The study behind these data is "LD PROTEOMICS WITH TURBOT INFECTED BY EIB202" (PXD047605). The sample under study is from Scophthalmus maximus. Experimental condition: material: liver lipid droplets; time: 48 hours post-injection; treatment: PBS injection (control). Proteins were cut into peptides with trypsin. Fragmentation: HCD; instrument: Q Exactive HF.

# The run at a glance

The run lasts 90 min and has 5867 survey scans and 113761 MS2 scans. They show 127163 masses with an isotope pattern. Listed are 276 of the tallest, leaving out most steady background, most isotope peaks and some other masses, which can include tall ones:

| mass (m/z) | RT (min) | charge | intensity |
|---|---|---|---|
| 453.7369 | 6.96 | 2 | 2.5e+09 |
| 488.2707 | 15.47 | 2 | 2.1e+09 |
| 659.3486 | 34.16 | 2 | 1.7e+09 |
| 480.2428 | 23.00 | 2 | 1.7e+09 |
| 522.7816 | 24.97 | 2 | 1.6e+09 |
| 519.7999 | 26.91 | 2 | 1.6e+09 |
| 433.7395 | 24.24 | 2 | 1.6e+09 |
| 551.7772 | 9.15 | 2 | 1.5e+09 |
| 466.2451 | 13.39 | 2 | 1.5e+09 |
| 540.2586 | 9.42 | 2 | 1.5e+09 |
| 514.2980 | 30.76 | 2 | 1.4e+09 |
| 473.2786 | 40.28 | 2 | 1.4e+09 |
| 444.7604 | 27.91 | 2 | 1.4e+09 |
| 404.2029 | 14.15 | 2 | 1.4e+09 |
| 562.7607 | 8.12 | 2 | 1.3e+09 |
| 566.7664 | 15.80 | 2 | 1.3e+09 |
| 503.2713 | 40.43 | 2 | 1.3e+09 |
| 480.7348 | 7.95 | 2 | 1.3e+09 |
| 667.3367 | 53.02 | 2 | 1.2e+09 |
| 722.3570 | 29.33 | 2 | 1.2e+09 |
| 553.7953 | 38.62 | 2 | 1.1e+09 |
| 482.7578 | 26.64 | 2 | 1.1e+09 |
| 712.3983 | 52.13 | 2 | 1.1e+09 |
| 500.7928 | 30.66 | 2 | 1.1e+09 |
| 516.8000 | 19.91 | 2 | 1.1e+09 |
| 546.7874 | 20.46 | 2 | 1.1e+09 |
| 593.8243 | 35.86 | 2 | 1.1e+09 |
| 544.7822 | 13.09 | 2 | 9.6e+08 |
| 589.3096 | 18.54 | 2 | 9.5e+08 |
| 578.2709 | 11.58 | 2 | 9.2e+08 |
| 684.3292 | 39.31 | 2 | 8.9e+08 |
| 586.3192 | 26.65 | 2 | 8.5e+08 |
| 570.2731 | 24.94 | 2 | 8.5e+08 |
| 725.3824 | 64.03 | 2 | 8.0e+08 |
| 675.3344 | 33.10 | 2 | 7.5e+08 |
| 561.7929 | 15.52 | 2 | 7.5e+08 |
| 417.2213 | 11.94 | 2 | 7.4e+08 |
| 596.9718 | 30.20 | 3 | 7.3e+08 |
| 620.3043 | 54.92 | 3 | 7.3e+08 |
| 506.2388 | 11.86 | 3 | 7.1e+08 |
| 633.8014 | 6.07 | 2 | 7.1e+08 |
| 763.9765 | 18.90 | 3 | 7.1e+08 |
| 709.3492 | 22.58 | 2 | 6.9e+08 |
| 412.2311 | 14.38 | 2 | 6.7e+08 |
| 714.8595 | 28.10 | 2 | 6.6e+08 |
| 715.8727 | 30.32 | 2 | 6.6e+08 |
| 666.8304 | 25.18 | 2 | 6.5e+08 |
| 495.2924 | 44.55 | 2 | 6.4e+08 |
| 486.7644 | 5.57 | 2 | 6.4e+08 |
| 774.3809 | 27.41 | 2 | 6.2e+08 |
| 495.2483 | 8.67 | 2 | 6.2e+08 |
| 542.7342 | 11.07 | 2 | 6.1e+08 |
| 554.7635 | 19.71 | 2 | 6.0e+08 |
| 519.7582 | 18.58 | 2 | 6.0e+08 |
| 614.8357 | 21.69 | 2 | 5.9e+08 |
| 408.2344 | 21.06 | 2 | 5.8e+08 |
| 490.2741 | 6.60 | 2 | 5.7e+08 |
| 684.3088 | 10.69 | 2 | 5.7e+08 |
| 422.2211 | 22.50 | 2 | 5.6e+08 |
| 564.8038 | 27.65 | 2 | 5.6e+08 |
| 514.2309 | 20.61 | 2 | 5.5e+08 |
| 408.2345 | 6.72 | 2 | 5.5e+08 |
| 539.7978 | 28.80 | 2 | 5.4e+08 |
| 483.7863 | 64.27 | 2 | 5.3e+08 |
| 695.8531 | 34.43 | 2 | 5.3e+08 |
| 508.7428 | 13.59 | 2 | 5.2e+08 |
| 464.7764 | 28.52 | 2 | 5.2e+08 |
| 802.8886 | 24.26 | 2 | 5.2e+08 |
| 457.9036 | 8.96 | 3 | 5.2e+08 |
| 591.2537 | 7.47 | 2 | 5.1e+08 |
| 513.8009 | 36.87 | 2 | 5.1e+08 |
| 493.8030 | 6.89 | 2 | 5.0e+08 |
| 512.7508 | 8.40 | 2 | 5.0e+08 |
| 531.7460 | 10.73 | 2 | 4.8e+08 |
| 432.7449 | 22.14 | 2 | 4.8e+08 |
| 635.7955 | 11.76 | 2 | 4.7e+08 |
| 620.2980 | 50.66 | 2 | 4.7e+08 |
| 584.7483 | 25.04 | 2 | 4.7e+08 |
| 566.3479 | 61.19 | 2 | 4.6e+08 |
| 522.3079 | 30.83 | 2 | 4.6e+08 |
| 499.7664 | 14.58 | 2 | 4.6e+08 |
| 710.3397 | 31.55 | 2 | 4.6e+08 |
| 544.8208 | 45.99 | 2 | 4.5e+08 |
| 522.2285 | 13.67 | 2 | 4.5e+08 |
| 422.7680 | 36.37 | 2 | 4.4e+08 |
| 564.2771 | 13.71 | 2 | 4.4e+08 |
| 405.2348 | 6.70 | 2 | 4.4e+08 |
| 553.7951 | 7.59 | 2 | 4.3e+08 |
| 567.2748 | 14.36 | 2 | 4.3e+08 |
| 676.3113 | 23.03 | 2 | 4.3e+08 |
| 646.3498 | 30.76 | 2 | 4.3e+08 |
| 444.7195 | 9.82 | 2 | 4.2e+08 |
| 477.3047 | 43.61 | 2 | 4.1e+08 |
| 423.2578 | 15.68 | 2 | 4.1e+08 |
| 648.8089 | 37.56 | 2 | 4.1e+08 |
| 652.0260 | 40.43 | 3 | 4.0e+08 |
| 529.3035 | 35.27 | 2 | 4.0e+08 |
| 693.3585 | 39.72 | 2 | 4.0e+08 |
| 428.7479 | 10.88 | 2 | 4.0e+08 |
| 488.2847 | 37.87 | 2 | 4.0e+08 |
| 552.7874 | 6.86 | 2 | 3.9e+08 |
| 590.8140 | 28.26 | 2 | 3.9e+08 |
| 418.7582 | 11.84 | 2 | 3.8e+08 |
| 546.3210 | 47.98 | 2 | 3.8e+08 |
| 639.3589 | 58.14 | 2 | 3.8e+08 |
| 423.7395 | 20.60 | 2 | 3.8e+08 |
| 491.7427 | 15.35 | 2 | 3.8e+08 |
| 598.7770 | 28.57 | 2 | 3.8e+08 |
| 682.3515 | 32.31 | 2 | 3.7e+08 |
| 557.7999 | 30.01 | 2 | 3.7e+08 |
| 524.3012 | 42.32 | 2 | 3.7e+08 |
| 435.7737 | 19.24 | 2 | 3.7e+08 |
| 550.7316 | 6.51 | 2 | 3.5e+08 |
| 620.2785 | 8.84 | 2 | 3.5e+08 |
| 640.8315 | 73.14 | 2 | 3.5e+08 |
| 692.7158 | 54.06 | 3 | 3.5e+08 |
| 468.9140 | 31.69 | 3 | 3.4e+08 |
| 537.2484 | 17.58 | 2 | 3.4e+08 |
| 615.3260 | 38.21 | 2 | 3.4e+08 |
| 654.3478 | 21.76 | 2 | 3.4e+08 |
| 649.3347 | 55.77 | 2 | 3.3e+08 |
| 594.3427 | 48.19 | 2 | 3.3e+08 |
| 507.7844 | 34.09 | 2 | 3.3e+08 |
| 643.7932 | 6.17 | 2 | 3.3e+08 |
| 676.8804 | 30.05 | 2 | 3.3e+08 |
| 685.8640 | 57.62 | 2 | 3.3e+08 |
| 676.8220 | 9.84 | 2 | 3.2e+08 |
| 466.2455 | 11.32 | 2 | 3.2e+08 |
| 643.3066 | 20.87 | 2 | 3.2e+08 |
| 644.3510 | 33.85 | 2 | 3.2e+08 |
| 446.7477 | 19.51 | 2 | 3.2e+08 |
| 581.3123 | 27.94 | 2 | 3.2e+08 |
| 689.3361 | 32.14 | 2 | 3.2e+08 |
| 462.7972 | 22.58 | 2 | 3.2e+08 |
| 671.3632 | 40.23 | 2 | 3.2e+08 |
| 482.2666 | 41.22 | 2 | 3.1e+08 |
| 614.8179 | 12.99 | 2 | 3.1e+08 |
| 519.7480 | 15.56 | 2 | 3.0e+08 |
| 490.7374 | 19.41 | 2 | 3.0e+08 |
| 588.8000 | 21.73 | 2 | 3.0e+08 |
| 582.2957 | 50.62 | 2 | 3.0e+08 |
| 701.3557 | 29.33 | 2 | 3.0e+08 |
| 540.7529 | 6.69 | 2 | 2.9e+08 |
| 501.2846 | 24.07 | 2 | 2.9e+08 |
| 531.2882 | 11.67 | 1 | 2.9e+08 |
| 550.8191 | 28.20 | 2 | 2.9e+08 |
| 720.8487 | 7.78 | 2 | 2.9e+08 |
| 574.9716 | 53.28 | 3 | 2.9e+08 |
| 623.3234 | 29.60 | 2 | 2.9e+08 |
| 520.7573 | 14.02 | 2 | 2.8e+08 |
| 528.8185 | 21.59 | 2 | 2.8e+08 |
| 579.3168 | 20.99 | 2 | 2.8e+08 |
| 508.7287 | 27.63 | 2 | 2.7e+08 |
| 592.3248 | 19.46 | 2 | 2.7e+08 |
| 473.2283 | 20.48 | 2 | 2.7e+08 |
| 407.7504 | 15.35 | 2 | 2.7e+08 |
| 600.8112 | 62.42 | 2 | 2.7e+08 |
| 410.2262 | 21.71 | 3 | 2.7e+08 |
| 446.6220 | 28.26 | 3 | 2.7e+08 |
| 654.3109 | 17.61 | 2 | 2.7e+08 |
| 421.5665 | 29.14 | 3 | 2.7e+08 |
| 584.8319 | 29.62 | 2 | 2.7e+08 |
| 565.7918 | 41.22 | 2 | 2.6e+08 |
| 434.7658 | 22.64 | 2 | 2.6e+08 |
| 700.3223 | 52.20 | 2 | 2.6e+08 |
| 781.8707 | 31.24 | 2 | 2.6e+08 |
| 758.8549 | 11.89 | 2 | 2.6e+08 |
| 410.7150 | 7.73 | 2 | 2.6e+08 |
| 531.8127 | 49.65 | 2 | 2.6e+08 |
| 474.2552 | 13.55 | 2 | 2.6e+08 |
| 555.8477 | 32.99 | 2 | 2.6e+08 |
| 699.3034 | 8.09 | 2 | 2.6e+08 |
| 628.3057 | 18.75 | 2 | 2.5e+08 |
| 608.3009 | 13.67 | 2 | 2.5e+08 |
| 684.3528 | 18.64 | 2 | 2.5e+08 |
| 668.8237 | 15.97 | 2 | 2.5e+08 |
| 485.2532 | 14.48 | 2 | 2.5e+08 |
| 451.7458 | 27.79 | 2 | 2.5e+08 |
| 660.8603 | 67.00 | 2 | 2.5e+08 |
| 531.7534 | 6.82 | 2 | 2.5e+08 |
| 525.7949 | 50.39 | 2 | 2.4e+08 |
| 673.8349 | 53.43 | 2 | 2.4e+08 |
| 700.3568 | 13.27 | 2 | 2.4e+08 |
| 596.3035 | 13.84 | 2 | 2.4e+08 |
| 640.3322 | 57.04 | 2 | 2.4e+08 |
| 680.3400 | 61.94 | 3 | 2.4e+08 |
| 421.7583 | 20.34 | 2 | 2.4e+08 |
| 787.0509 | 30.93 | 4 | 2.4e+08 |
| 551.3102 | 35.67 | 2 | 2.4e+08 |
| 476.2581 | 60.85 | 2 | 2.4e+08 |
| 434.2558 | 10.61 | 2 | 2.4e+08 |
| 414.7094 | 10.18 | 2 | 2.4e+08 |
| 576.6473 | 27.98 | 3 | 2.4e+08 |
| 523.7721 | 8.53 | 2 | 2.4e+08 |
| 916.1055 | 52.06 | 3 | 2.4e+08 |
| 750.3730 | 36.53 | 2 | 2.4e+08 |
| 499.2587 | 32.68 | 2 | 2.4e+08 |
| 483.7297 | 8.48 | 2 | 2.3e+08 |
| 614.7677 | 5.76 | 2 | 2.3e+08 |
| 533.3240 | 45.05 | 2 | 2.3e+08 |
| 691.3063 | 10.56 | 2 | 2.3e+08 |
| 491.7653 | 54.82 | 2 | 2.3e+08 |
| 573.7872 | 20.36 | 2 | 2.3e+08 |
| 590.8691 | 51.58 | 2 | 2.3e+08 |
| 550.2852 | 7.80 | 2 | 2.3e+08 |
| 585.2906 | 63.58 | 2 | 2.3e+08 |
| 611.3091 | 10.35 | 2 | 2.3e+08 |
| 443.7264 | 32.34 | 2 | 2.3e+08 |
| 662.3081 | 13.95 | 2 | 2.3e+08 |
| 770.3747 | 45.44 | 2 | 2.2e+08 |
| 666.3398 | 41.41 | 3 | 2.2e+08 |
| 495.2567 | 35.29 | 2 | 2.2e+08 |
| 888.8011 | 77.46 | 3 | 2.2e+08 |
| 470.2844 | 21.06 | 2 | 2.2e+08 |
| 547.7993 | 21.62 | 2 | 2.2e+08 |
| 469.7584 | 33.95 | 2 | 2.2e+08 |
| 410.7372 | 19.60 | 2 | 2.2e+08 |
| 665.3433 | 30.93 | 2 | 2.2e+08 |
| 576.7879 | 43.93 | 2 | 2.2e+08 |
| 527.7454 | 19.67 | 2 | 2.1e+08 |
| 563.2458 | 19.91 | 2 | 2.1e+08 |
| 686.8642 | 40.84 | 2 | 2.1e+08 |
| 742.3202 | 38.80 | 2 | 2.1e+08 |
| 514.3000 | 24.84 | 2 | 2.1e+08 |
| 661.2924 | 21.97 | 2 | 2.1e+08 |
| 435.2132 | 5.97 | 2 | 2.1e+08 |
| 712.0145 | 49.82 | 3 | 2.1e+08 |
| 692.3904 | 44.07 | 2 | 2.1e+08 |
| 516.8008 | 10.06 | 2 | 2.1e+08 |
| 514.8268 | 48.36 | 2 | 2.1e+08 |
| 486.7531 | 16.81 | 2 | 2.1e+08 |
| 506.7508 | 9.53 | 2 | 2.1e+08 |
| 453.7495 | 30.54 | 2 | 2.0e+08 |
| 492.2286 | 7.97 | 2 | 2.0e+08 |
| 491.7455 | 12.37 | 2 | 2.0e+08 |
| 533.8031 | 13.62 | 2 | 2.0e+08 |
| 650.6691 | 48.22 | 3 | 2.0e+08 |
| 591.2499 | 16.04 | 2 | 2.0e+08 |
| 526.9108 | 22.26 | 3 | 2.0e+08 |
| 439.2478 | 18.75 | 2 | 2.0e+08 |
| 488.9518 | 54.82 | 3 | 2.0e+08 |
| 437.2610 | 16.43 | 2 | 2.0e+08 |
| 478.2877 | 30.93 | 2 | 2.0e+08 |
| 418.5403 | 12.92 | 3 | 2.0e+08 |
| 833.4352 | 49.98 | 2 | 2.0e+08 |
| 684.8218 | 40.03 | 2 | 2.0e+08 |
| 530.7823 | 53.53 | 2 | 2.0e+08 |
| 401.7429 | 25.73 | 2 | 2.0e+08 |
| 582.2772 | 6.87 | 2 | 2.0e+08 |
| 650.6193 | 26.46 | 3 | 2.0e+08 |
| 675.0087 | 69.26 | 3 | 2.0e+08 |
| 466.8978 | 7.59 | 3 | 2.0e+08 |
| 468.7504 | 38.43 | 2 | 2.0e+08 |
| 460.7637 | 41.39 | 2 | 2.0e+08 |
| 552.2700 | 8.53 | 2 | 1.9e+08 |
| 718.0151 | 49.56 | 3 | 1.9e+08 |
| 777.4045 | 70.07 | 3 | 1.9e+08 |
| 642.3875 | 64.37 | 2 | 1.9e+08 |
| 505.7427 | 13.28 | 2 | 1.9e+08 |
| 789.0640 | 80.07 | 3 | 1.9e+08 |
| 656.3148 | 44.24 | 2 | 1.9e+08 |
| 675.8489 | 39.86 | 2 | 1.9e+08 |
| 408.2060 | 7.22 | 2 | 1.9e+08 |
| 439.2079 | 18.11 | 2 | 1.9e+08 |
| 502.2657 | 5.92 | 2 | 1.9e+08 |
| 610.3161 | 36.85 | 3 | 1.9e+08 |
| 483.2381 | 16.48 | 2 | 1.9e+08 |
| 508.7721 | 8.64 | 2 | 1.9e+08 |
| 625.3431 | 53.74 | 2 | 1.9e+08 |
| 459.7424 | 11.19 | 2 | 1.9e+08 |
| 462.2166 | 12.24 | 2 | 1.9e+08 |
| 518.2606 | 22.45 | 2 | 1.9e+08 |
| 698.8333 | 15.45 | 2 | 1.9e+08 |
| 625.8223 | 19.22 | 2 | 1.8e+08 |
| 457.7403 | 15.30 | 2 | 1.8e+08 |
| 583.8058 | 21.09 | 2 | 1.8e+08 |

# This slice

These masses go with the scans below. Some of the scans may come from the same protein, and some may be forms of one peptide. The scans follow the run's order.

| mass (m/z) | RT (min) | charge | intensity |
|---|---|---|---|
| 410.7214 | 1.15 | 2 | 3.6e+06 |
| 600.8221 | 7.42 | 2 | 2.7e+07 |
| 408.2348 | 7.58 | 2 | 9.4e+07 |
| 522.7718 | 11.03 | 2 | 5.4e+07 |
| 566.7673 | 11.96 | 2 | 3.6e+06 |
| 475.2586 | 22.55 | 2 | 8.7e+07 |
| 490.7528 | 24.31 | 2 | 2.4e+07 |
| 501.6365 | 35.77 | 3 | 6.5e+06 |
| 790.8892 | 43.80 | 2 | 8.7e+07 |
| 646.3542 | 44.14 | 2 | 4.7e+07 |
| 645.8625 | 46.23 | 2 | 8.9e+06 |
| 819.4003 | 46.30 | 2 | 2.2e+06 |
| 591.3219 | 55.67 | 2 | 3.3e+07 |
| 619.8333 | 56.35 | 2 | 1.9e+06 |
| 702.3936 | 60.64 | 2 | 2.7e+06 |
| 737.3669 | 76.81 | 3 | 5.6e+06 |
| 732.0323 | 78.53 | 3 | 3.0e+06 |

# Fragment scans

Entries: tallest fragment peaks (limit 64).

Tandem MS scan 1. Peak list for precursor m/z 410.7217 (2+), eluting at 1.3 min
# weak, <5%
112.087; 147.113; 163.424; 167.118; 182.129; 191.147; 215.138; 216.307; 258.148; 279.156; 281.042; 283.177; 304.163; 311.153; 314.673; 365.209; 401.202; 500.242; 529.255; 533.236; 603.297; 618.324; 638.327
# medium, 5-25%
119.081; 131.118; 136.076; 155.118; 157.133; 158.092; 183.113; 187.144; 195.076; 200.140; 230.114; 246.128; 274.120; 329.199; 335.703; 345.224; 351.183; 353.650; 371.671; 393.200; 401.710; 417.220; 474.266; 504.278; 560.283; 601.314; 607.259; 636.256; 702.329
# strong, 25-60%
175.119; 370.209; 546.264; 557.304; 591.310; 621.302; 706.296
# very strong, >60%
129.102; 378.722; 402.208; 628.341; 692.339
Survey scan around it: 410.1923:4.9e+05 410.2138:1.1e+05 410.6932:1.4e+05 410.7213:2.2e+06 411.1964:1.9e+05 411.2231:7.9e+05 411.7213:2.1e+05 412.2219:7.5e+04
Fragment annotation: 378.722 is prec-CH4SO^2+; 628.341 is y6-CH4SO; 692.339 is y6; 402.208 is prec-NH3^2+; 557.304 is y5-CH4SO; 621.302 is y5; 175.119 is y1; 474.266 is y4; 345.224 is y3; 183.113 is b2-NH3; 158.092 is y1-NH3; 200.140 is b2; 603.297 is y5-H2O; 112.087 is immonium R-NH3; 279.156 is y5-CH4SO^2+; 311.153 is y5^2+; 182.129 is b2-H2O; 283.177 is b3-CH4SO; 533.236 is b5
Sequence: KAM[Oxidation]EGIR (near certain)

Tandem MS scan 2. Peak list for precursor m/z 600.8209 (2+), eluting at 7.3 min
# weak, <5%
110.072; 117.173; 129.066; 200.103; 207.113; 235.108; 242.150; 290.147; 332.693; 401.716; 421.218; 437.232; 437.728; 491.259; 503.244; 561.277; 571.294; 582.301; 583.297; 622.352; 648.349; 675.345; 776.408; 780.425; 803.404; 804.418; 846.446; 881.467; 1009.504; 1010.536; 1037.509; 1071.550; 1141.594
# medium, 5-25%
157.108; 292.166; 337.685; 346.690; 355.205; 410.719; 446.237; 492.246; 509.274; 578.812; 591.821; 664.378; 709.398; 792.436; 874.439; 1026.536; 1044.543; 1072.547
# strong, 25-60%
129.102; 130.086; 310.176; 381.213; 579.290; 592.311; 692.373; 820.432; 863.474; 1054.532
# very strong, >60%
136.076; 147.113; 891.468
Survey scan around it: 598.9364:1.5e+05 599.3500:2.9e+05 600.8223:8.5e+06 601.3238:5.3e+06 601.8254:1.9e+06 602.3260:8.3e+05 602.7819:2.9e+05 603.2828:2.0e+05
Fragment annotation: 891.468 is b8; 136.076 is immonium Y; 147.113 is y1; 310.176 is y2; 820.432 is b7; 1054.532 is b9; 129.102 is y1-H2O; 692.373 is b6; 863.474 is a8; 592.311 is prec-NH3^2+; 579.290 is b5; 381.213 is y3; 130.086 is y1-NH3; 1026.536 is a9; 410.719 is b7^2+; 446.237 is b8^2+; 664.378 is a6; 346.690 is b6^2+; 792.436 is a7; 337.685 is b6-H2O^2+; 509.274 is y4; 292.166 is y2-H2O; 591.821 is prec-H2O^2+; 874.439 is b8-NH3; 1044.543 is y9; 492.246 is y4-NH3; 207.113 is internal AY-CO; 242.150 is internal IQ; 561.277 is b5-H2O; 401.716 is b7-H2O^2+; 491.259 is y4-H2O; 437.728 is b8-NH3^2+; 881.467 is y8; 803.404 is b7-NH3; 1037.509 is b9-NH3; 437.232 is b8-H2O^2+; 200.103 is internal QA; 622.352 is y5; 675.345 is b6-NH3; 780.425 is y7; 290.147 is b5^2+; 235.108 is internal AY; 421.218 is b3
Sequence: RYTGTIQAYK (near certain)

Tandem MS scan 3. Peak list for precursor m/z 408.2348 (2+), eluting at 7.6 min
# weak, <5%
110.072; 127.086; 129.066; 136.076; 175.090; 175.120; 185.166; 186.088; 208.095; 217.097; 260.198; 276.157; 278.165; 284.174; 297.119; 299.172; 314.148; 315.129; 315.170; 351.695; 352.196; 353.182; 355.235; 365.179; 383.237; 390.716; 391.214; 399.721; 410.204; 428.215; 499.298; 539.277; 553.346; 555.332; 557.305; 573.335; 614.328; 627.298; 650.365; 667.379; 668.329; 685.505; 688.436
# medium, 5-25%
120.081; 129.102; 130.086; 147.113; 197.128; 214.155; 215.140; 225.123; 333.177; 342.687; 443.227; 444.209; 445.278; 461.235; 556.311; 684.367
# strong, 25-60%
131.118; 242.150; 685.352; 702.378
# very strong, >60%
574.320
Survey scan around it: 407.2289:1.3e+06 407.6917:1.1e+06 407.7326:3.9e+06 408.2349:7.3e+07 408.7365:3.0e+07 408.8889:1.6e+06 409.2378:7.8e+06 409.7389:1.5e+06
Fragment annotation: 574.320 is y5; 685.352 is y6-NH3; 242.150 is b2; 702.378 is y6; 333.177 is y3; 225.123 is b2-NH3; 461.235 is y4; 147.113 is y1; 444.209 is y4-NH3; 342.687 is y6-H2O^2+; 129.102 is y1-H2O; 556.311 is y5-H2O; 443.227 is y4-H2O; 684.367 is y6-H2O; 214.155 is a2; 130.086 is y1-NH3; 428.215 is internal IQGE; 186.088 is internal QG; 399.721 is prec-NH3^2+; 315.129 is internal QGE; 276.157 is y2; 297.119 is internal QGE-H2O; 299.172 is internal IQG; 315.170 is y3-H2O; 355.235 is b3; 351.695 is y6^2+
Sequence: LQIQGEK (near certain)

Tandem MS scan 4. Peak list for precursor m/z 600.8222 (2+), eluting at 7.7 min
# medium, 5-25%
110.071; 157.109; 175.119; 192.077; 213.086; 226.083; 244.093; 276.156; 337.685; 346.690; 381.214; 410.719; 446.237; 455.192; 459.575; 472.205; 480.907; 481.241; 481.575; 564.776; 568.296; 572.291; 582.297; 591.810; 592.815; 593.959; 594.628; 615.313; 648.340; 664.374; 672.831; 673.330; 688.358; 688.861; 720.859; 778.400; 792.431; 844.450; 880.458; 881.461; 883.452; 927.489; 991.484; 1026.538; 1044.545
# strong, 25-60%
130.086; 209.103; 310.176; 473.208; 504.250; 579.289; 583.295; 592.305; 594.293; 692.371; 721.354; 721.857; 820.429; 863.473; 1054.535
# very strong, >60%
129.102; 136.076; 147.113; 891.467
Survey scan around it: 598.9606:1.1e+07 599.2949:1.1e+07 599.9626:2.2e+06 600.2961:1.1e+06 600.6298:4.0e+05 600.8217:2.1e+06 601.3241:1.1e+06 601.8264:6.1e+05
Same precursor as scan 2 and at about the same time. Shared peaks include that scan's b7^2+, b8, b8^2+, b9, y1, y2, y3 and y9.
Fragment annotation: 891.467 is b8; 147.113 is y1; 129.102 is y1-H2O; 136.076 is immonium Y; 310.176 is y2; 820.429 is b7; 1054.535 is b9; 863.473 is a8; 692.371 is b6; 130.086 is y1-NH3; 579.289 is b5; 592.305 is prec-NH3^2+; 381.214 is y3; 1026.538 is a9; 410.719 is b7^2+; 446.237 is b8^2+; 346.690 is b6^2+; 337.685 is b6-H2O^2+; 664.374 is a6; 792.431 is a7; 1044.545 is y9
Sequence: RYTGTIQAYK (near certain)

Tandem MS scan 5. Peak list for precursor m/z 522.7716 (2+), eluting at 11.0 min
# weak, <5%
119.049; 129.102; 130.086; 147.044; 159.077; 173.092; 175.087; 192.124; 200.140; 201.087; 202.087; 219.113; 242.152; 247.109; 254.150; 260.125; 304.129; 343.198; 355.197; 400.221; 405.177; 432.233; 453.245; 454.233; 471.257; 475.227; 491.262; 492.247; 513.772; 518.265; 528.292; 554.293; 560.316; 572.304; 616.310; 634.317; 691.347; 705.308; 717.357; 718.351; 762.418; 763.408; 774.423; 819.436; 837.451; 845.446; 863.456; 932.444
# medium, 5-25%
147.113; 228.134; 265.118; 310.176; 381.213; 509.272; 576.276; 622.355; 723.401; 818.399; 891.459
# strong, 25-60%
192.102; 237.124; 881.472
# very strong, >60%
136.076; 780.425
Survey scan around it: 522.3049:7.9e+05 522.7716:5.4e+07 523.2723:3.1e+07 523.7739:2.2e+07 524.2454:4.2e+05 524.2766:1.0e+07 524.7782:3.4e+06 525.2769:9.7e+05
Against scan 2, the neutral mass is about 156.10 Da lighter. Shared peaks include scan 2's y1, y2, y3, y4, y5, y7 and y8. Moved by the same mass: that scan's b3 to 265.118 (b2 here).
Fragment annotation: 136.076 is immonium Y; 780.425 is y7; 237.124 is a2; 881.472 is y8; 265.118 is b2; 622.355 is y5; 381.213 is y3; 509.272 is y4; 147.113 is y1; 723.401 is y6; 310.176 is y2; 129.102 is y1-H2O; 762.418 is y7-H2O; 863.456 is y8-H2O; 492.247 is y4-NH3; 247.109 is b2-H2O; 432.233 is y8-H2O^2+; 491.262 is y4-H2O; 304.129 is b3-H2O; 130.086 is y1-NH3; 242.152 is internal IQ; 400.221 is internal GTIQ; 518.265 is b5-H2O; 717.357 is b7-H2O; 405.177 is b4-H2O; 260.125 is internal TGT; 159.077 is internal TG; 343.198 is internal TIQ
Sequence: YTGTIQAYK (near certain)

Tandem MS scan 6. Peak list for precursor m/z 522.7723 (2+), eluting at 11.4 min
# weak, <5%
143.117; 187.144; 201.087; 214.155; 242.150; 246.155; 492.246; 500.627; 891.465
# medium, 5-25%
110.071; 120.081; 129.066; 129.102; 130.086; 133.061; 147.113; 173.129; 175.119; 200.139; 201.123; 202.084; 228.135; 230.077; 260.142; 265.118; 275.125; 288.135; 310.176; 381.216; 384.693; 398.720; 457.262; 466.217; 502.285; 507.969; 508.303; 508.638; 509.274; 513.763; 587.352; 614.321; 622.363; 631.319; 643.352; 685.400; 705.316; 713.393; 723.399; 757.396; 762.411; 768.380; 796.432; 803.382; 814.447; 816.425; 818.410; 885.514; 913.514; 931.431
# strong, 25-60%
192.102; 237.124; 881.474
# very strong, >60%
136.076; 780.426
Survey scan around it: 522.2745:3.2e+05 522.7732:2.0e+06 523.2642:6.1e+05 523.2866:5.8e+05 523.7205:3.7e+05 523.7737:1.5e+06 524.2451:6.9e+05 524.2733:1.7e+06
Same precursor as scan 5 and at about the same time. The peaks in common include that scan's y1, y2, y3, y4, y5, y6, y7 and y8.
Fragment annotation: 136.076 is immonium Y; 780.426 is y7; 237.124 is a2; 881.474 is y8; 129.102 is y1-H2O; 147.113 is y1; 265.118 is b2; 130.086 is y1-NH3; 381.216 is y3; 509.274 is y4; 310.176 is y2; 622.363 is y5; 723.399 is y6; 762.411 is y7-H2O; 513.763 is prec-H2O^2+; 492.246 is y4-NH3; 214.155 is internal IQ-CO; 242.150 is internal IQ
Sequence: YTGTIQAYK (near certain)

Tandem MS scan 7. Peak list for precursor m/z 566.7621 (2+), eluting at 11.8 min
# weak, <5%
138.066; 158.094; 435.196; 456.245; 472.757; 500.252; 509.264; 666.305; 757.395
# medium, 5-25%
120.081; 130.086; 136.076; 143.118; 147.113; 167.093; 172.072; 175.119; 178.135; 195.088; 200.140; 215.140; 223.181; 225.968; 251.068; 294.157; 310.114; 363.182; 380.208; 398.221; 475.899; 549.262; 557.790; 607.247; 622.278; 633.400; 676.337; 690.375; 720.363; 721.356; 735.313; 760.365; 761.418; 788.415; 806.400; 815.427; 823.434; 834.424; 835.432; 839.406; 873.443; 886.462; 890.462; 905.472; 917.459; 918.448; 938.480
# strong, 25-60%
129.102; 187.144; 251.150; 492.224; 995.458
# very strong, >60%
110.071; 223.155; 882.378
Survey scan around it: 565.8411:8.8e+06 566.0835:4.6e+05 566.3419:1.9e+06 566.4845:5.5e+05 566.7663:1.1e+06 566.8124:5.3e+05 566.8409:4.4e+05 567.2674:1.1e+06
Fragment annotation: 882.378 is y7; 223.155 is a2; 110.071 is immonium H; 251.150 is b2; 995.458 is y8; 492.224 is y4; 175.119 is y1; 607.247 is y5; 735.313 is y6; 363.182 is y3; 120.081 is immonium F; 380.208 is b3-H2O; 398.221 is b3; 158.094 is y1-NH3
Sequence: HIFQN[Deamidated]EGMR (near certain)

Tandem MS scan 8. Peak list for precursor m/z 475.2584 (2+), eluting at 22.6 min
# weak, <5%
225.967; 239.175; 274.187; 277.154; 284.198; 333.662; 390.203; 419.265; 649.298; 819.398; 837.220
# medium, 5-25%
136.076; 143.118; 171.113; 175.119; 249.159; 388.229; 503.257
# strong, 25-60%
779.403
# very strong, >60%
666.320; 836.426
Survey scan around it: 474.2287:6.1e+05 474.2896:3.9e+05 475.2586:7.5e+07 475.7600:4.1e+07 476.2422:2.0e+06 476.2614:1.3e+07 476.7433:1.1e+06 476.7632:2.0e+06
Fragment annotation: 836.426 is y7; 666.320 is y5; 779.403 is y6; 503.257 is y4; 171.113 is b2; 388.229 is y3; 143.118 is a2; 136.076 is immonium Y; 175.119 is y1; 249.159 is internal LY-CO; 284.198 is b3; 390.203 is y6^2+; 649.298 is y5-NH3; 333.662 is y5^2+; 819.398 is y7-NH3; 274.187 is y2; 277.154 is internal LY
Sequence: IGLYDNVR (near certain)

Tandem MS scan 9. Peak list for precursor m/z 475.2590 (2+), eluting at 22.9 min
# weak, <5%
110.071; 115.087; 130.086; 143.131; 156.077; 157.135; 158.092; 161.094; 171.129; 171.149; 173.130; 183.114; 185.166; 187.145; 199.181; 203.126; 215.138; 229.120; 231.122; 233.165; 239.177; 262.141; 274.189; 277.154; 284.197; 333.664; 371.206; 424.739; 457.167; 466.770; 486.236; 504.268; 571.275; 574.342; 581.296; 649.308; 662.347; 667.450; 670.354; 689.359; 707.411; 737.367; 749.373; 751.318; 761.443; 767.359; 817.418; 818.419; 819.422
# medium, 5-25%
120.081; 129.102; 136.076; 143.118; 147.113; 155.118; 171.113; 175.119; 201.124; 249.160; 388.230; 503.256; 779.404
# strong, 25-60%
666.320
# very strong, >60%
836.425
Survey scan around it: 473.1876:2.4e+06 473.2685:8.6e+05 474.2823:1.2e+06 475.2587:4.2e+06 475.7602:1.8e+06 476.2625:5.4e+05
Same precursor as scan 8 and at about the same time. Recurring here: that scan's y1, y2, y3, y4, y5, y5^2+, y6 and y7.
Fragment annotation: 836.425 is y7; 666.320 is y5; 503.256 is y4; 779.404 is y6; 171.113 is b2; 143.118 is a2; 175.119 is y1; 388.230 is y3; 136.076 is immonium Y; 249.160 is internal LY-CO; 284.197 is b3; 277.154 is internal LY; 818.419 is y7-H2O; 274.189 is y2; 158.092 is y1-NH3; 333.664 is y5^2+; 371.206 is y3-NH3
Sequence: IGLYDNVR (near certain)

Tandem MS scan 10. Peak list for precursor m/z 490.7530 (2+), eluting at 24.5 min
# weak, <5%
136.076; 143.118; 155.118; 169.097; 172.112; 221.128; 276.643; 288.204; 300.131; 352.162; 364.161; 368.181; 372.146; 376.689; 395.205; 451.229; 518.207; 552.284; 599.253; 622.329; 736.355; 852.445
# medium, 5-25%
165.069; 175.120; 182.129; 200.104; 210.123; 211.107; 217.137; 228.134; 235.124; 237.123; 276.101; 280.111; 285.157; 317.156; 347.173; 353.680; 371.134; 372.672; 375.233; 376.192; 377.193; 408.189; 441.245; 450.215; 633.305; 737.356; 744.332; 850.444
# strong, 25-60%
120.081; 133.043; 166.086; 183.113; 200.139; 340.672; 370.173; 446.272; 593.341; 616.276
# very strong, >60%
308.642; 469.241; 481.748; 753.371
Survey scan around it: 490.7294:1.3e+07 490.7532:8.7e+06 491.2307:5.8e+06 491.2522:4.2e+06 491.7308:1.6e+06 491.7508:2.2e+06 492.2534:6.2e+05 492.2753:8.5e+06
Fragment annotation: 753.371 is y6; 481.748 is prec-H2O^2+; 593.341 is y5; 446.272 is y4; 133.043 is immonium C(cam); 120.081 is immonium F; 200.139 is a2; 371.134 is b3-NH3; 375.233 is y3; 175.120 is y1; 228.134 is b2; 210.123 is b2-H2O; 377.193 is y6^2+; 211.107 is b2-NH3; 288.204 is y2; 736.355 is y6-NH3; 852.445 is y7; 368.181 is y6-H2O^2+; 518.207 is b4-NH3
Sequence: QVC[Carbamidomethyl]FASIR (near certain)

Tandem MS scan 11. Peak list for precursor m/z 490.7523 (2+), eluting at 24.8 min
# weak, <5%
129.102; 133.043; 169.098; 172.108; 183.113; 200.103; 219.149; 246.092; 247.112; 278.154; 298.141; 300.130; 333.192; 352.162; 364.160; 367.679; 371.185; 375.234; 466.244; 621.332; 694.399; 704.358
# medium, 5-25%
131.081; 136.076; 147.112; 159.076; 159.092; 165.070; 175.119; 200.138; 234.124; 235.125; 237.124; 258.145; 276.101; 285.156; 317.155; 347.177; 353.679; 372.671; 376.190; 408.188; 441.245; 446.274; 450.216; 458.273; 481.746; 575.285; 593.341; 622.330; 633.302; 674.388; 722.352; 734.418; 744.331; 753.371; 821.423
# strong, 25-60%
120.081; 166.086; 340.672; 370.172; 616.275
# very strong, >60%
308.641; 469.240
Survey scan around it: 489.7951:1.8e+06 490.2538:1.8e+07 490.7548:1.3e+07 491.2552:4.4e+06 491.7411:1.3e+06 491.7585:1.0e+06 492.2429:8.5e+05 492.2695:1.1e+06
Same precursor as scan 10 and at about the same time. Recurring here: that scan's y1, y3, y4, y5 and y6.
Fragment annotation: 120.081 is immonium F; 753.371 is y6; 481.746 is prec-H2O^2+; 593.341 is y5; 446.274 is y4; 200.138 is a2; 175.119 is y1; 133.043 is immonium C(cam); 375.234 is y3
Sequence: QVC[Carbamidomethyl]FASIR (very likely); SAVFPAEMK with an M+1 precursor (long shot)
More than one peptide fits the precursor and some of the fragments.

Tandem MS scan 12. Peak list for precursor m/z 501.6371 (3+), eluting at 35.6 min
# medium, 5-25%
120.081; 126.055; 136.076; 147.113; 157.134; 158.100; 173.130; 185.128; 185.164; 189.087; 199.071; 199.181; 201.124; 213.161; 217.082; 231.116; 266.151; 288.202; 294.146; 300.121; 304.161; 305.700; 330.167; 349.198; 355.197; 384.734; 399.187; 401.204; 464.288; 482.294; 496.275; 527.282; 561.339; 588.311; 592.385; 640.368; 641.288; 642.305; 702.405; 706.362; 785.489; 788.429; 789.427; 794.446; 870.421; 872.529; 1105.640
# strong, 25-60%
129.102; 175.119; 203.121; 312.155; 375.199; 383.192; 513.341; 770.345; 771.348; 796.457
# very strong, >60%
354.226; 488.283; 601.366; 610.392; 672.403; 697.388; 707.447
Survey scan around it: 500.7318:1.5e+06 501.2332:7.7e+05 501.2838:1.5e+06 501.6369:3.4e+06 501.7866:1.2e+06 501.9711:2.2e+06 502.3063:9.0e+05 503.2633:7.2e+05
Fragment annotation: 610.392 is y6; 697.388 is b7; 707.447 is y7; 354.226 is y7^2+; 796.457 is b8; 129.102 is a2; 312.155 is internal DVP; 513.341 is y5; 305.700 is y6^2+; 147.113 is y1; 349.198 is b7^2+; 399.187 is internal PSDV; 496.275 is y10-NH3^2+; 300.121 is internal PSD; 561.339 is internal PPPLGV; 464.288 is internal PPLGV
Sequence: VGLKPSDVPPPLGVK (near certain)
Looks chimeric with: ESLAILAER, 2+, precursor 501.28. Ions: 175.119 is y1; 217.082 is b2; 304.161 is y2; 330.167 is b3; 375.199 is y3; 401.204 is b4; 488.283 is y4; 601.366 is y5; 672.403 is y6; 785.489 is y7

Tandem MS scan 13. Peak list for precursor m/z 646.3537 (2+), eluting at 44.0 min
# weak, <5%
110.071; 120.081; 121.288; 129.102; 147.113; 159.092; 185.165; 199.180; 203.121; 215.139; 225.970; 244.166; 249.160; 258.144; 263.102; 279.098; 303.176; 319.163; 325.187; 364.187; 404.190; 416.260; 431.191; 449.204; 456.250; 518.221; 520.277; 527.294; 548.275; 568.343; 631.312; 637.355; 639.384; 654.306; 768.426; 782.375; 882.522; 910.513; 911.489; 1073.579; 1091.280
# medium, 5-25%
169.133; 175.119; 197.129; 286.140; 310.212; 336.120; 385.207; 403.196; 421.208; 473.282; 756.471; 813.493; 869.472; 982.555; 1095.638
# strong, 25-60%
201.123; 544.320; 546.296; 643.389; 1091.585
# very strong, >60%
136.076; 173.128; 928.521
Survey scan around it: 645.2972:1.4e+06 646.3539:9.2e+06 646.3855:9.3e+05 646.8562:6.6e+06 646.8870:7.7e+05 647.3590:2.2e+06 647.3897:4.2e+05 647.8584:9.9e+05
Fragment annotation: 928.521 is y9; 136.076 is immonium Y; 173.128 is a2; 544.320 is y5; 643.389 is y6; 1091.585 is y10; 201.123 is b2; 546.296 is y10^2+; 813.493 is y8; 473.282 is y4; 756.471 is y7; 286.140 is internal N[Deamidated]GL; 175.119 is y1; 336.120 is internal YN[Deamidated]G; 385.207 is internal N[Deamidated]GLV; 364.187 is b3; 449.204 is internal LYN[Deamidated]G; 303.176 is y2; 911.489 is y9-NH3; 279.098 is internal YN[Deamidated]; 631.312 is b6-H2O; 527.294 is y5-NH3; 416.260 is y3; 518.221 is b5-H2O
Sequence: SLYN[Deamidated]GLVAGLQR (near certain)

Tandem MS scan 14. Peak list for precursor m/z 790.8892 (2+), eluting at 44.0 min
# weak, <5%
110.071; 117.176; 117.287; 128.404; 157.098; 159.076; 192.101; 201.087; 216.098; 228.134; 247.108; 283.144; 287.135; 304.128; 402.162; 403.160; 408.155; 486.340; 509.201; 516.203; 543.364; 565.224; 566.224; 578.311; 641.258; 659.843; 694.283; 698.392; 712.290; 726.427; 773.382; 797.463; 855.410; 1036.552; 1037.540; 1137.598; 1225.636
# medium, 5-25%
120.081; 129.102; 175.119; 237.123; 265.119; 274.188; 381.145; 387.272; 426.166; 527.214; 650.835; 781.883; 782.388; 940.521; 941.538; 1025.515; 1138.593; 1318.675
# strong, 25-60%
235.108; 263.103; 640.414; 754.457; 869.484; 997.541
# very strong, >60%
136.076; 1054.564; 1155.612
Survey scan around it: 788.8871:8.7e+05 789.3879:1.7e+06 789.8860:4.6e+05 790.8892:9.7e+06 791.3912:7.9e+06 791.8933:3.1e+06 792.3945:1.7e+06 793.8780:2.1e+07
Fragment annotation: 1054.564 is y11; 136.076 is immonium Y; 1155.612 is y12; 640.414 is y6; 263.103 is b2; 235.108 is a2; 997.541 is y10; 869.484 is y8; 754.457 is y7; 387.272 is y3; 940.521 is y9; 426.166 is b3; 175.119 is y1; 265.119 is internal YT; 1318.675 is y13; 237.123 is internal YT-CO; 527.214 is b4; 650.835 is y13-H2O^2+; 274.188 is y2; 120.081 is immonium F; 782.388 is prec-H2O^2+ iso1; 129.102 is internal GV-CO; 781.883 is prec-H2O^2+; 1138.593 is y12-NH3; 578.311 is y12^2+; 659.843 is y13^2+; 543.364 is y5; 566.224 is b5-H2O; 216.098 is internal TGG; 509.201 is b4-H2O; 1137.598 is y12-H2O; 247.108 is internal YT-H2O; 694.283 is b7-H2O; 712.290 is b7; 486.340 is y4; 641.258 is b6; 1037.540 is y11-NH3; 287.135 is internal TGGA; 159.076 is internal TG; 157.098 is internal GV; 408.155 is b3-H2O; 1036.552 is y11-H2O
Sequence: DFYTGGADNPGVLVR (near certain)

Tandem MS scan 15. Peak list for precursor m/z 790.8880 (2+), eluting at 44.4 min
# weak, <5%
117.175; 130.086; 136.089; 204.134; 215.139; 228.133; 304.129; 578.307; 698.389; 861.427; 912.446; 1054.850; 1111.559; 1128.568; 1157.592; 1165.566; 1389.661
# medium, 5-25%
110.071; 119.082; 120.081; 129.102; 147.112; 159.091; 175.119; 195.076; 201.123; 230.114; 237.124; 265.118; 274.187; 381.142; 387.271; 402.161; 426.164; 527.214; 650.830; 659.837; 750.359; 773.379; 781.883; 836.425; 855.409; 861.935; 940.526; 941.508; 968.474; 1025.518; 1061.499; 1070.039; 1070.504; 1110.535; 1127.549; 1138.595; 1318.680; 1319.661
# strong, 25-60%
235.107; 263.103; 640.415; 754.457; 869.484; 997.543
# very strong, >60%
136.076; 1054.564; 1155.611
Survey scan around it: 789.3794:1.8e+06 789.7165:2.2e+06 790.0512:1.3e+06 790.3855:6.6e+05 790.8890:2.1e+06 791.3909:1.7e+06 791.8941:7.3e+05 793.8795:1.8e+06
The same precursor as scan 14 and at about the same time. Shared peaks include that scan's y8, y9, y10, y11, y12, y12^2+, y13 and y13^2+.
Fragment annotation: 1054.564 is y11; 136.076 is immonium Y; 1155.611 is y12; 263.103 is b2; 640.415 is y6; 235.107 is a2; 997.543 is y10; 869.484 is y8; 754.457 is y7; 175.119 is y1; 387.271 is y3; 426.164 is b3; 120.081 is immonium F; 940.526 is y9; 1318.680 is y13; 265.118 is internal YT; 781.883 is prec-H2O^2+; 237.124 is internal YT-CO; 650.830 is y13-H2O^2+; 527.214 is b4; 1138.595 is y12-NH3; 659.837 is y13^2+; 274.187 is y2; 578.307 is y12^2+
Sequence: DFYTGGADNPGVLVR (near certain)

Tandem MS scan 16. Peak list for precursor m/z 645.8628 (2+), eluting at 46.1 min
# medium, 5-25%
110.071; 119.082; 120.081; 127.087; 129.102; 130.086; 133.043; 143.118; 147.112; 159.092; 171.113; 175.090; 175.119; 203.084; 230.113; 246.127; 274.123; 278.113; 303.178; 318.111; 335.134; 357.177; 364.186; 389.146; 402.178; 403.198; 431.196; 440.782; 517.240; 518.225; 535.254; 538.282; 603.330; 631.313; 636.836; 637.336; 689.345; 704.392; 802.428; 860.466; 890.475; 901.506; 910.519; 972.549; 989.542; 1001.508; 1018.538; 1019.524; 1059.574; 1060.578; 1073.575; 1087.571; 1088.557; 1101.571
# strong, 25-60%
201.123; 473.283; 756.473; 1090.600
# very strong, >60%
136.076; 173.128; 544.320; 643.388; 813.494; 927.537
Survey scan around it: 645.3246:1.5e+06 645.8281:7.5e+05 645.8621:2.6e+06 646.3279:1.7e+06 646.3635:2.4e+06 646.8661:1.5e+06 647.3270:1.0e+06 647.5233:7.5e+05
Relative to scan 13, this peptide measures about 0.98 Da lighter. The peaks in common include scan 13's b3, y1, y2, y4, y5, y6, y7 and y8. Shifted by that mass: that scan's y9 to 927.537, y10 to 1090.600.
Fragment annotation: 136.076 is immonium Y; 643.388 is y6; 927.537 is y9; 173.128 is a2; 544.320 is y5; 813.494 is y8; 1090.600 is y10; 201.123 is b2; 473.283 is y4; 756.473 is y7; 175.119 is y1; 1073.575 is y10-NH3; 278.113 is internal YN; 335.134 is internal YNG; 518.225 is b5-NH3; 364.186 is b3; 143.118 is internal GL-CO; 171.113 is internal GL; 631.313 is b6-NH3; 303.178 is y2; 535.254 is b5; 517.240 is b5-H2O
Sequence: SLYNGLVAGLQR (near certain)
Looks chimeric with: AMDAVLDQLADK, 2+, precursor 645.32. Ions: 147.112 is y1; 203.084 is b2; 318.111 is b3; 389.146 is b4; 689.345 is y6; 802.428 is y7

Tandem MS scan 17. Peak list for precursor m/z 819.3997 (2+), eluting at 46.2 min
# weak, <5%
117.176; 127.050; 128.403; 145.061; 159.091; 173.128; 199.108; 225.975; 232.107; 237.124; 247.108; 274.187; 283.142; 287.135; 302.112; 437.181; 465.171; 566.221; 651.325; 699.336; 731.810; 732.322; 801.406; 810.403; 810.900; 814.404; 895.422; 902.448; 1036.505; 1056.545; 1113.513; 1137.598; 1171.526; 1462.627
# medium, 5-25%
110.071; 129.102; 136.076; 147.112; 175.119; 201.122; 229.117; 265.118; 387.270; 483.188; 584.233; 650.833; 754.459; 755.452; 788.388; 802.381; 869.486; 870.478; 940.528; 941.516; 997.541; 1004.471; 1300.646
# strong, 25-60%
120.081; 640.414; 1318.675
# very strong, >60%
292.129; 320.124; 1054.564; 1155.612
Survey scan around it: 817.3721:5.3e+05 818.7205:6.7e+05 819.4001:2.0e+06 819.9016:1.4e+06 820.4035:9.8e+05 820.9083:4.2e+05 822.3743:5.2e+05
Against scan 14, this peptide measures about 57.02 Da heavier. Recurring here: scan 14's y6, y7, y8, y9, y10, y11, y12 and y13. Moved by the same mass: that scan's b2 to 320.124, b3 to 483.188, b4 to 584.233.
Fragment annotation: 292.129 is a2; 1155.612 is y12; 1054.564 is y11; 320.124 is b2; 1318.675 is y13; 640.414 is y6; 120.081 is immonium F; 997.541 is y10; 754.459 is y7; 869.486 is y8; 136.076 is immonium Y; 387.270 is y3; 175.119 is y1; 483.188 is b3; 940.528 is y9; 265.118 is internal YT; 650.833 is y13-H2O^2+; 584.233 is b4; 247.108 is internal YT-H2O; 302.112 is b2-H2O; 145.061 is a1; 274.187 is y2; 566.221 is b4-H2O; 237.124 is internal YT-CO; 651.325 is y13-NH3^2+; 287.135 is internal TGGA; 1137.598 is y12-H2O
Sequence: [Carbamidomethyl]-DFYTGGADNPGVLVR (toss-up); D[Carbamidomethyl]FYTGGADNPGVLVR (long shot)
These differ only in where the modification sits.

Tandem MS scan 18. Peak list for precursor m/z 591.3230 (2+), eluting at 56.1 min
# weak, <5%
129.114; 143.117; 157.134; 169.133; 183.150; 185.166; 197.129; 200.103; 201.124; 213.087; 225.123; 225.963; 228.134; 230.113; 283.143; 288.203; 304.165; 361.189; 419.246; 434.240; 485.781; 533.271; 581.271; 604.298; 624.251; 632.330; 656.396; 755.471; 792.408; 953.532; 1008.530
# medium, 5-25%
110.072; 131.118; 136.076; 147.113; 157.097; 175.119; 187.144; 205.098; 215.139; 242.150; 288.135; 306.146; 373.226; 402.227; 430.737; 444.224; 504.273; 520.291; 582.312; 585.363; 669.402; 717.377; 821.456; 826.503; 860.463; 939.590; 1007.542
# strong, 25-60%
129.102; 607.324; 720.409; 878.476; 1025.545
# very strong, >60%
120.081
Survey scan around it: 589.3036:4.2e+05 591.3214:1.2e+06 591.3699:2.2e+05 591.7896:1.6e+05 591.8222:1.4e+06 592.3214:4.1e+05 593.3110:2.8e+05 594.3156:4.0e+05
Fragment annotation: 120.081 is immonium F; 878.476 is y8; 607.324 is y5; 129.102 is a2; 720.409 is y6; 1025.545 is y9; 821.456 is y7; 504.273 is y9-H2O^2+; 402.227 is y7-H2O^2+; 175.119 is y1; 520.291 is y4; 157.097 is b2; 860.463 is y8-H2O; 187.144 is internal TI-CO; 306.146 is internal FGT; 430.737 is y8-H2O^2+; 205.098 is internal FG; 582.312 is prec-H2O^2+; 215.139 is internal TI; 444.224 is b5-H2O; 288.135 is internal FGT-H2O; 304.165 is b3; 197.129 is internal TI-H2O; 419.246 is y3; 361.189 is b4; 201.124 is internal IS; 288.203 is y2; 129.114 is immonium R
Sequence: GVFGTISTMIR (near certain)

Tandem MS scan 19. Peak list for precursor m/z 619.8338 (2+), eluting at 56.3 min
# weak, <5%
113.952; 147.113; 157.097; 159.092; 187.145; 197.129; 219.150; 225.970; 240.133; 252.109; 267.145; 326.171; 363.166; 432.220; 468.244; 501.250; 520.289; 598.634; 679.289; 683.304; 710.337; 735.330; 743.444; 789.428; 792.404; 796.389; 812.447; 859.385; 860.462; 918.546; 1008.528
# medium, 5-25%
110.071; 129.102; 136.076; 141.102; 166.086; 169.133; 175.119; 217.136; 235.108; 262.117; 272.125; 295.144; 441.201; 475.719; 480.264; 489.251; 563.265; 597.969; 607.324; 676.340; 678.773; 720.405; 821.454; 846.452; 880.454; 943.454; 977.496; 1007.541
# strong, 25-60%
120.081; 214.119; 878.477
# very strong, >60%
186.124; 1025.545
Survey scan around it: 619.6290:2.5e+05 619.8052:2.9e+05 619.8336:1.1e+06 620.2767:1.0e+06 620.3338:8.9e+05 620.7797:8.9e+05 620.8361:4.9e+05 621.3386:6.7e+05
Compared with scan 18, the neutral mass is about 57.02 Da heavier. The peaks in common include that scan's y1, y4, y5, y6, y7, y8 and y9. Shifted by that mass: that scan's b2 to 214.119.
Fragment annotation: 186.124 is a2; 1025.545 is y9; 120.081 is immonium F; 878.477 is y8; 214.119 is b2; 607.324 is y5; 175.119 is y1; 720.405 is y6; 821.454 is y7; 1007.541 is y9-H2O; 860.462 is y8-H2O; 501.250 is b5-H2O; 520.289 is y4
Sequence: [Carbamidomethyl]-GVFGTISTMIR (toss-up)

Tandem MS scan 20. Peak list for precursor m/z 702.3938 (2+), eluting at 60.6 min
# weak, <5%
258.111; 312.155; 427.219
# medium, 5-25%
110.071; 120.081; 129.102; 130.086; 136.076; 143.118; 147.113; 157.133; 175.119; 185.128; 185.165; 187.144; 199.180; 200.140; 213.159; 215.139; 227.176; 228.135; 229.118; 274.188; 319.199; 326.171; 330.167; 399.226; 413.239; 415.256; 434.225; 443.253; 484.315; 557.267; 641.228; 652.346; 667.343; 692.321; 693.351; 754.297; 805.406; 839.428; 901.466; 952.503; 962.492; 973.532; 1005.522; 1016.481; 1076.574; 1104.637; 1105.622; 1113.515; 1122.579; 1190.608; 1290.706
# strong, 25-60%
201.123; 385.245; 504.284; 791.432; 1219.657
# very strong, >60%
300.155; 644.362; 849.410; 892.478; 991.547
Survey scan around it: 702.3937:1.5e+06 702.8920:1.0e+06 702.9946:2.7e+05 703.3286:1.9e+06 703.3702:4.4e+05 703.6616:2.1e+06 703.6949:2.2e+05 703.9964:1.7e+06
Fragment annotation: 892.478 is y8; 300.155 is b3; 991.547 is y9; 644.362 is y6; 791.432 is y7; 385.245 is a4; 201.123 is y2-NH3; 1219.657 is y11; 185.128 is b2; 157.133 is a2; 120.081 is immonium F; 399.226 is internal ADIV; 413.239 is b4; 330.167 is internal LDT; 1104.637 is y10; 129.102 is y1-H2O; 147.113 is y1; 229.118 is internal DI; 326.171 is internal PLD; 1290.706 is y12; 213.159 is internal IV; 434.225 is y4; 319.199 is y3; 200.140 is y2-H2O; 130.086 is y1-NH3; 973.532 is y9-H2O; 185.165 is internal IV-CO; 427.219 is internal PLDT; 312.155 is internal LDT-H2O
Sequence: IADIVTFPLDTAK (near certain)

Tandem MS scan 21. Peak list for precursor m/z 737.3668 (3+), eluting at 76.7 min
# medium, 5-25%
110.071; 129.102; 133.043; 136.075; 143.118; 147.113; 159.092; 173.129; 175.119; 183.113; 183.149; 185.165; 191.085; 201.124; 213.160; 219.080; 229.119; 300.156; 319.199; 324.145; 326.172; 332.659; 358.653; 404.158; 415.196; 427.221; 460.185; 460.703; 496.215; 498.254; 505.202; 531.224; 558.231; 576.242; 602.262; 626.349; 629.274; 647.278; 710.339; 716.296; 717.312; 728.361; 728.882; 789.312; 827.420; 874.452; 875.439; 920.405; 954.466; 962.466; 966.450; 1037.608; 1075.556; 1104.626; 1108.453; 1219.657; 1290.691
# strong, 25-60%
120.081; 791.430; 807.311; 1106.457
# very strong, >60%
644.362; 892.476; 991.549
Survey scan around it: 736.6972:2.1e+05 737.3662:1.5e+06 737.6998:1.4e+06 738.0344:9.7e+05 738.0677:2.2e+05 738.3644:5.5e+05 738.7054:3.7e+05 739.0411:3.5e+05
Against scan 20, the neutral mass is about 806.31 Da heavier. The peaks in common include scan 20's y3, y6, y7, y8, y9, y10, y11 and y12. Shifted by that mass: that scan's b3 to 1106.457 (b12 here).
Fragment annotation: 892.476 is y8; 644.362 is y6; 991.549 is y9; 1106.457 is b12; 791.430 is y7; 120.081 is immonium F; 807.311 is b9; 1219.657 is y11; 647.278 is b8; 576.242 is b7; 201.124 is y2-NH3; 1290.691 is y12; 133.043 is immonium C(cam); 300.156 is internal IAD; 460.185 is internal C[Carbamidomethyl]IAD; 219.080 is b2; 129.102 is y1-H2O; 505.202 is b6; 1104.626 is y10; 191.085 is a2; 920.405 is b10; 185.165 is internal IV-CO; 319.199 is y3; 147.113 is y1; 626.349 is y6-H2O; 326.172 is internal PLD; 875.439 is y8-NH3; 629.274 is b8-H2O; 789.312 is b9-H2O; 427.221 is internal PLDT; 213.160 is internal IV; 874.452 is y8-H2O; 558.231 is b7-H2O; 229.119 is internal DI; 498.254 is internal PLDTA
Sequence: M[Oxidation]ASAGAAAC[Carbamidomethyl]IADIVTFPLDTAK (near certain)

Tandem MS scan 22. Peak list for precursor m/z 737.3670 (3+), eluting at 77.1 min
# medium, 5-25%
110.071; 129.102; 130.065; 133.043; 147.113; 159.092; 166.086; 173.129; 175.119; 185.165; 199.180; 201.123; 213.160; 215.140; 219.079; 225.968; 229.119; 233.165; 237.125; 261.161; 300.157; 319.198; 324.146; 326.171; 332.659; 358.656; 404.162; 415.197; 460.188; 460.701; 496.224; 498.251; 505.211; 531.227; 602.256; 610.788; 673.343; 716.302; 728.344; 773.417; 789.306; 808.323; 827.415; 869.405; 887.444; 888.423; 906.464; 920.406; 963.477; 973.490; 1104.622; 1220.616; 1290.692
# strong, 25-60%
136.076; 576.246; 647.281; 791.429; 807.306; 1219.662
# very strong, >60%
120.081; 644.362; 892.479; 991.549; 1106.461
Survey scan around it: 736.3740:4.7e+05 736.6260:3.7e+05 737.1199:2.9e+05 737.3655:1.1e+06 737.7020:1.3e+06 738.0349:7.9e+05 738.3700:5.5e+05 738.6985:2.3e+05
The same precursor as scan 21 and at about the same time. Recurring here: scan 21's y3, y6, y7, y8, y9, y10, y11 and y12.
Fragment annotation: 644.362 is y6; 892.479 is y8; 120.081 is immonium F; 991.549 is y9; 1106.461 is b12; 791.429 is y7; 807.306 is b9; 647.281 is b8; 1219.662 is y11; 576.246 is b7; 201.123 is y2-NH3; 219.079 is b2; 129.102 is y1-H2O; 147.113 is y1; 133.043 is immonium C(cam); 300.157 is internal IAD; 460.188 is internal C[Carbamidomethyl]IAD; 1290.692 is y12; 319.198 is y3; 1104.622 is y10; 920.406 is b10; 505.211 is b6; 229.119 is internal DI; 185.165 is internal IV-CO; 326.171 is internal PLD; 773.417 is y7-H2O; 789.306 is b9-H2O; 213.160 is internal IV
Sequence: M[Oxidation]ASAGAAAC[Carbamidomethyl]IADIVTFPLDTAK (near certain)

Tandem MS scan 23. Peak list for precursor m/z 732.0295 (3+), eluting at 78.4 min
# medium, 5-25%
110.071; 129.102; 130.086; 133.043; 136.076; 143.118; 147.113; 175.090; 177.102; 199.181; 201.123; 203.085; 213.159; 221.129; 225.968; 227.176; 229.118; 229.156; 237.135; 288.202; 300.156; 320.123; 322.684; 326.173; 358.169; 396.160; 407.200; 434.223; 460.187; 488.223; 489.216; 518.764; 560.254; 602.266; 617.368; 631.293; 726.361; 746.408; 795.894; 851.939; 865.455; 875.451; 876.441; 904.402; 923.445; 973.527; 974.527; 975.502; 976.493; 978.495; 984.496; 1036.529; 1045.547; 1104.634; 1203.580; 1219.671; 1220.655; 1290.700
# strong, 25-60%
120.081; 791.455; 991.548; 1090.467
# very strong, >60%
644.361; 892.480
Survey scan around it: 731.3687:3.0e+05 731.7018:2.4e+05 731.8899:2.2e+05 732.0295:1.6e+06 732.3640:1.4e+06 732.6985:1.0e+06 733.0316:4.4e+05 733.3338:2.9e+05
Compared with scan 21, the neutral mass is about 16.01 Da lighter. The peaks in common include that scan's y1, y6, y8, y9, y10, y11 and y12. Shifted by that mass: that scan's b10 to 904.402, b12 to 1090.467.
Fragment annotation: 892.480 is y8; 644.361 is y6; 991.548 is y9; 1090.467 is b12; 120.081 is immonium F; 875.451 is y8-NH3; 974.527 is y9-NH3; 201.123 is y2-NH3; 1219.671 is y11; 460.187 is internal C[Carbamidomethyl]IAD; 175.090 is a2; 147.113 is y1; 904.402 is b10; 1290.700 is y12; 203.085 is b2; 229.118 is internal DI; 129.102 is y1-H2O; 560.254 is b7; 631.293 is b8; 300.156 is internal IAD; 322.684 is y6^2+; 434.223 is y4; 489.216 is b6; 1104.634 is y10; 973.527 is y9-H2O; 133.043 is immonium C(cam); 213.159 is internal IV; 726.361 is prec-NH3^3+; 326.173 is internal PLD; 130.086 is y1-NH3
Sequence: MASAGAAAC[Carbamidomethyl]IADIVTFPLDTAK (very likely)
Looks chimeric with: IIEVSHWGNIAVEETIDLR, 3+, precursor 732.06. Ions: 227.176 is b2; 288.202 is y2; 746.408 is y6; 865.455 is b7; 1036.529 is b9; 1045.547 is y9

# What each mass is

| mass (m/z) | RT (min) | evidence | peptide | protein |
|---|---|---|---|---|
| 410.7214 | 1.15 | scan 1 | KAM[Oxidation]EGIR | UCP1 |
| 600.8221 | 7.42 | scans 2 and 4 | RYTGTIQAYK | UCP1 |
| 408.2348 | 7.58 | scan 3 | LQIQGEK | UCP1 |
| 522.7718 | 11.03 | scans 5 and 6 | YTGTIQAYK | UCP1 |
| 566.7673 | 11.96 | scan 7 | HIFQN[Deamidated]EGMR | UCP1 |
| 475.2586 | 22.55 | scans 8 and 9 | IGLYDNVR | UCP1 |
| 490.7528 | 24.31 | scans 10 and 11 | QVC[Carbamidomethyl]FASIR | UCP1 |
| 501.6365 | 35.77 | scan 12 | VGLKPSDVPPPLGVK | UCP1 |
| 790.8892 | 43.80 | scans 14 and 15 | DFYTGGADNPGVLVR | UCP1 |
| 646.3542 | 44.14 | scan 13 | SLYN[Deamidated]GLVAGLQR | UCP1 |
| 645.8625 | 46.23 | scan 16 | SLYNGLVAGLQR | UCP1 |
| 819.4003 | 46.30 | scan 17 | [Carbamidomethyl]-DFYTGGADNPGVLVR (uncertain) | UCP1, if the peptide is right |
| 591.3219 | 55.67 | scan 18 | GVFGTISTMIR | UCP1 |
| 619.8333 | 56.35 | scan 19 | [Carbamidomethyl]-GVFGTISTMIR (uncertain) | UCP1, if the peptide is right |
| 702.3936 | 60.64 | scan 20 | IADIVTFPLDTAK | UCP1 |
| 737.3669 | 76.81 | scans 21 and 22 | M[Oxidation]ASAGAAAC[Carbamidomethyl]IADIVTFPLDTAK | UCP1 |
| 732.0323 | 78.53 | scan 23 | MASAGAAAC[Carbamidomethyl]IADIVTFPLDTAK | UCP1 |

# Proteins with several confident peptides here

- Scans 1, 2, 3, 4, 5, 6, 7, 8, 9, 10, 11, 12, 13, 14, 15, 16, 18, 20, 21, 22 and 23: 13 peptides of Dicarboxylate carrier UCP2 (UCP1, A0A8D2ZX02). These scans cover residues 2-38, 41-54, 57-67, 73-115 and 152-170 of its 339 residues. Scans 17 and 19 may belong here too.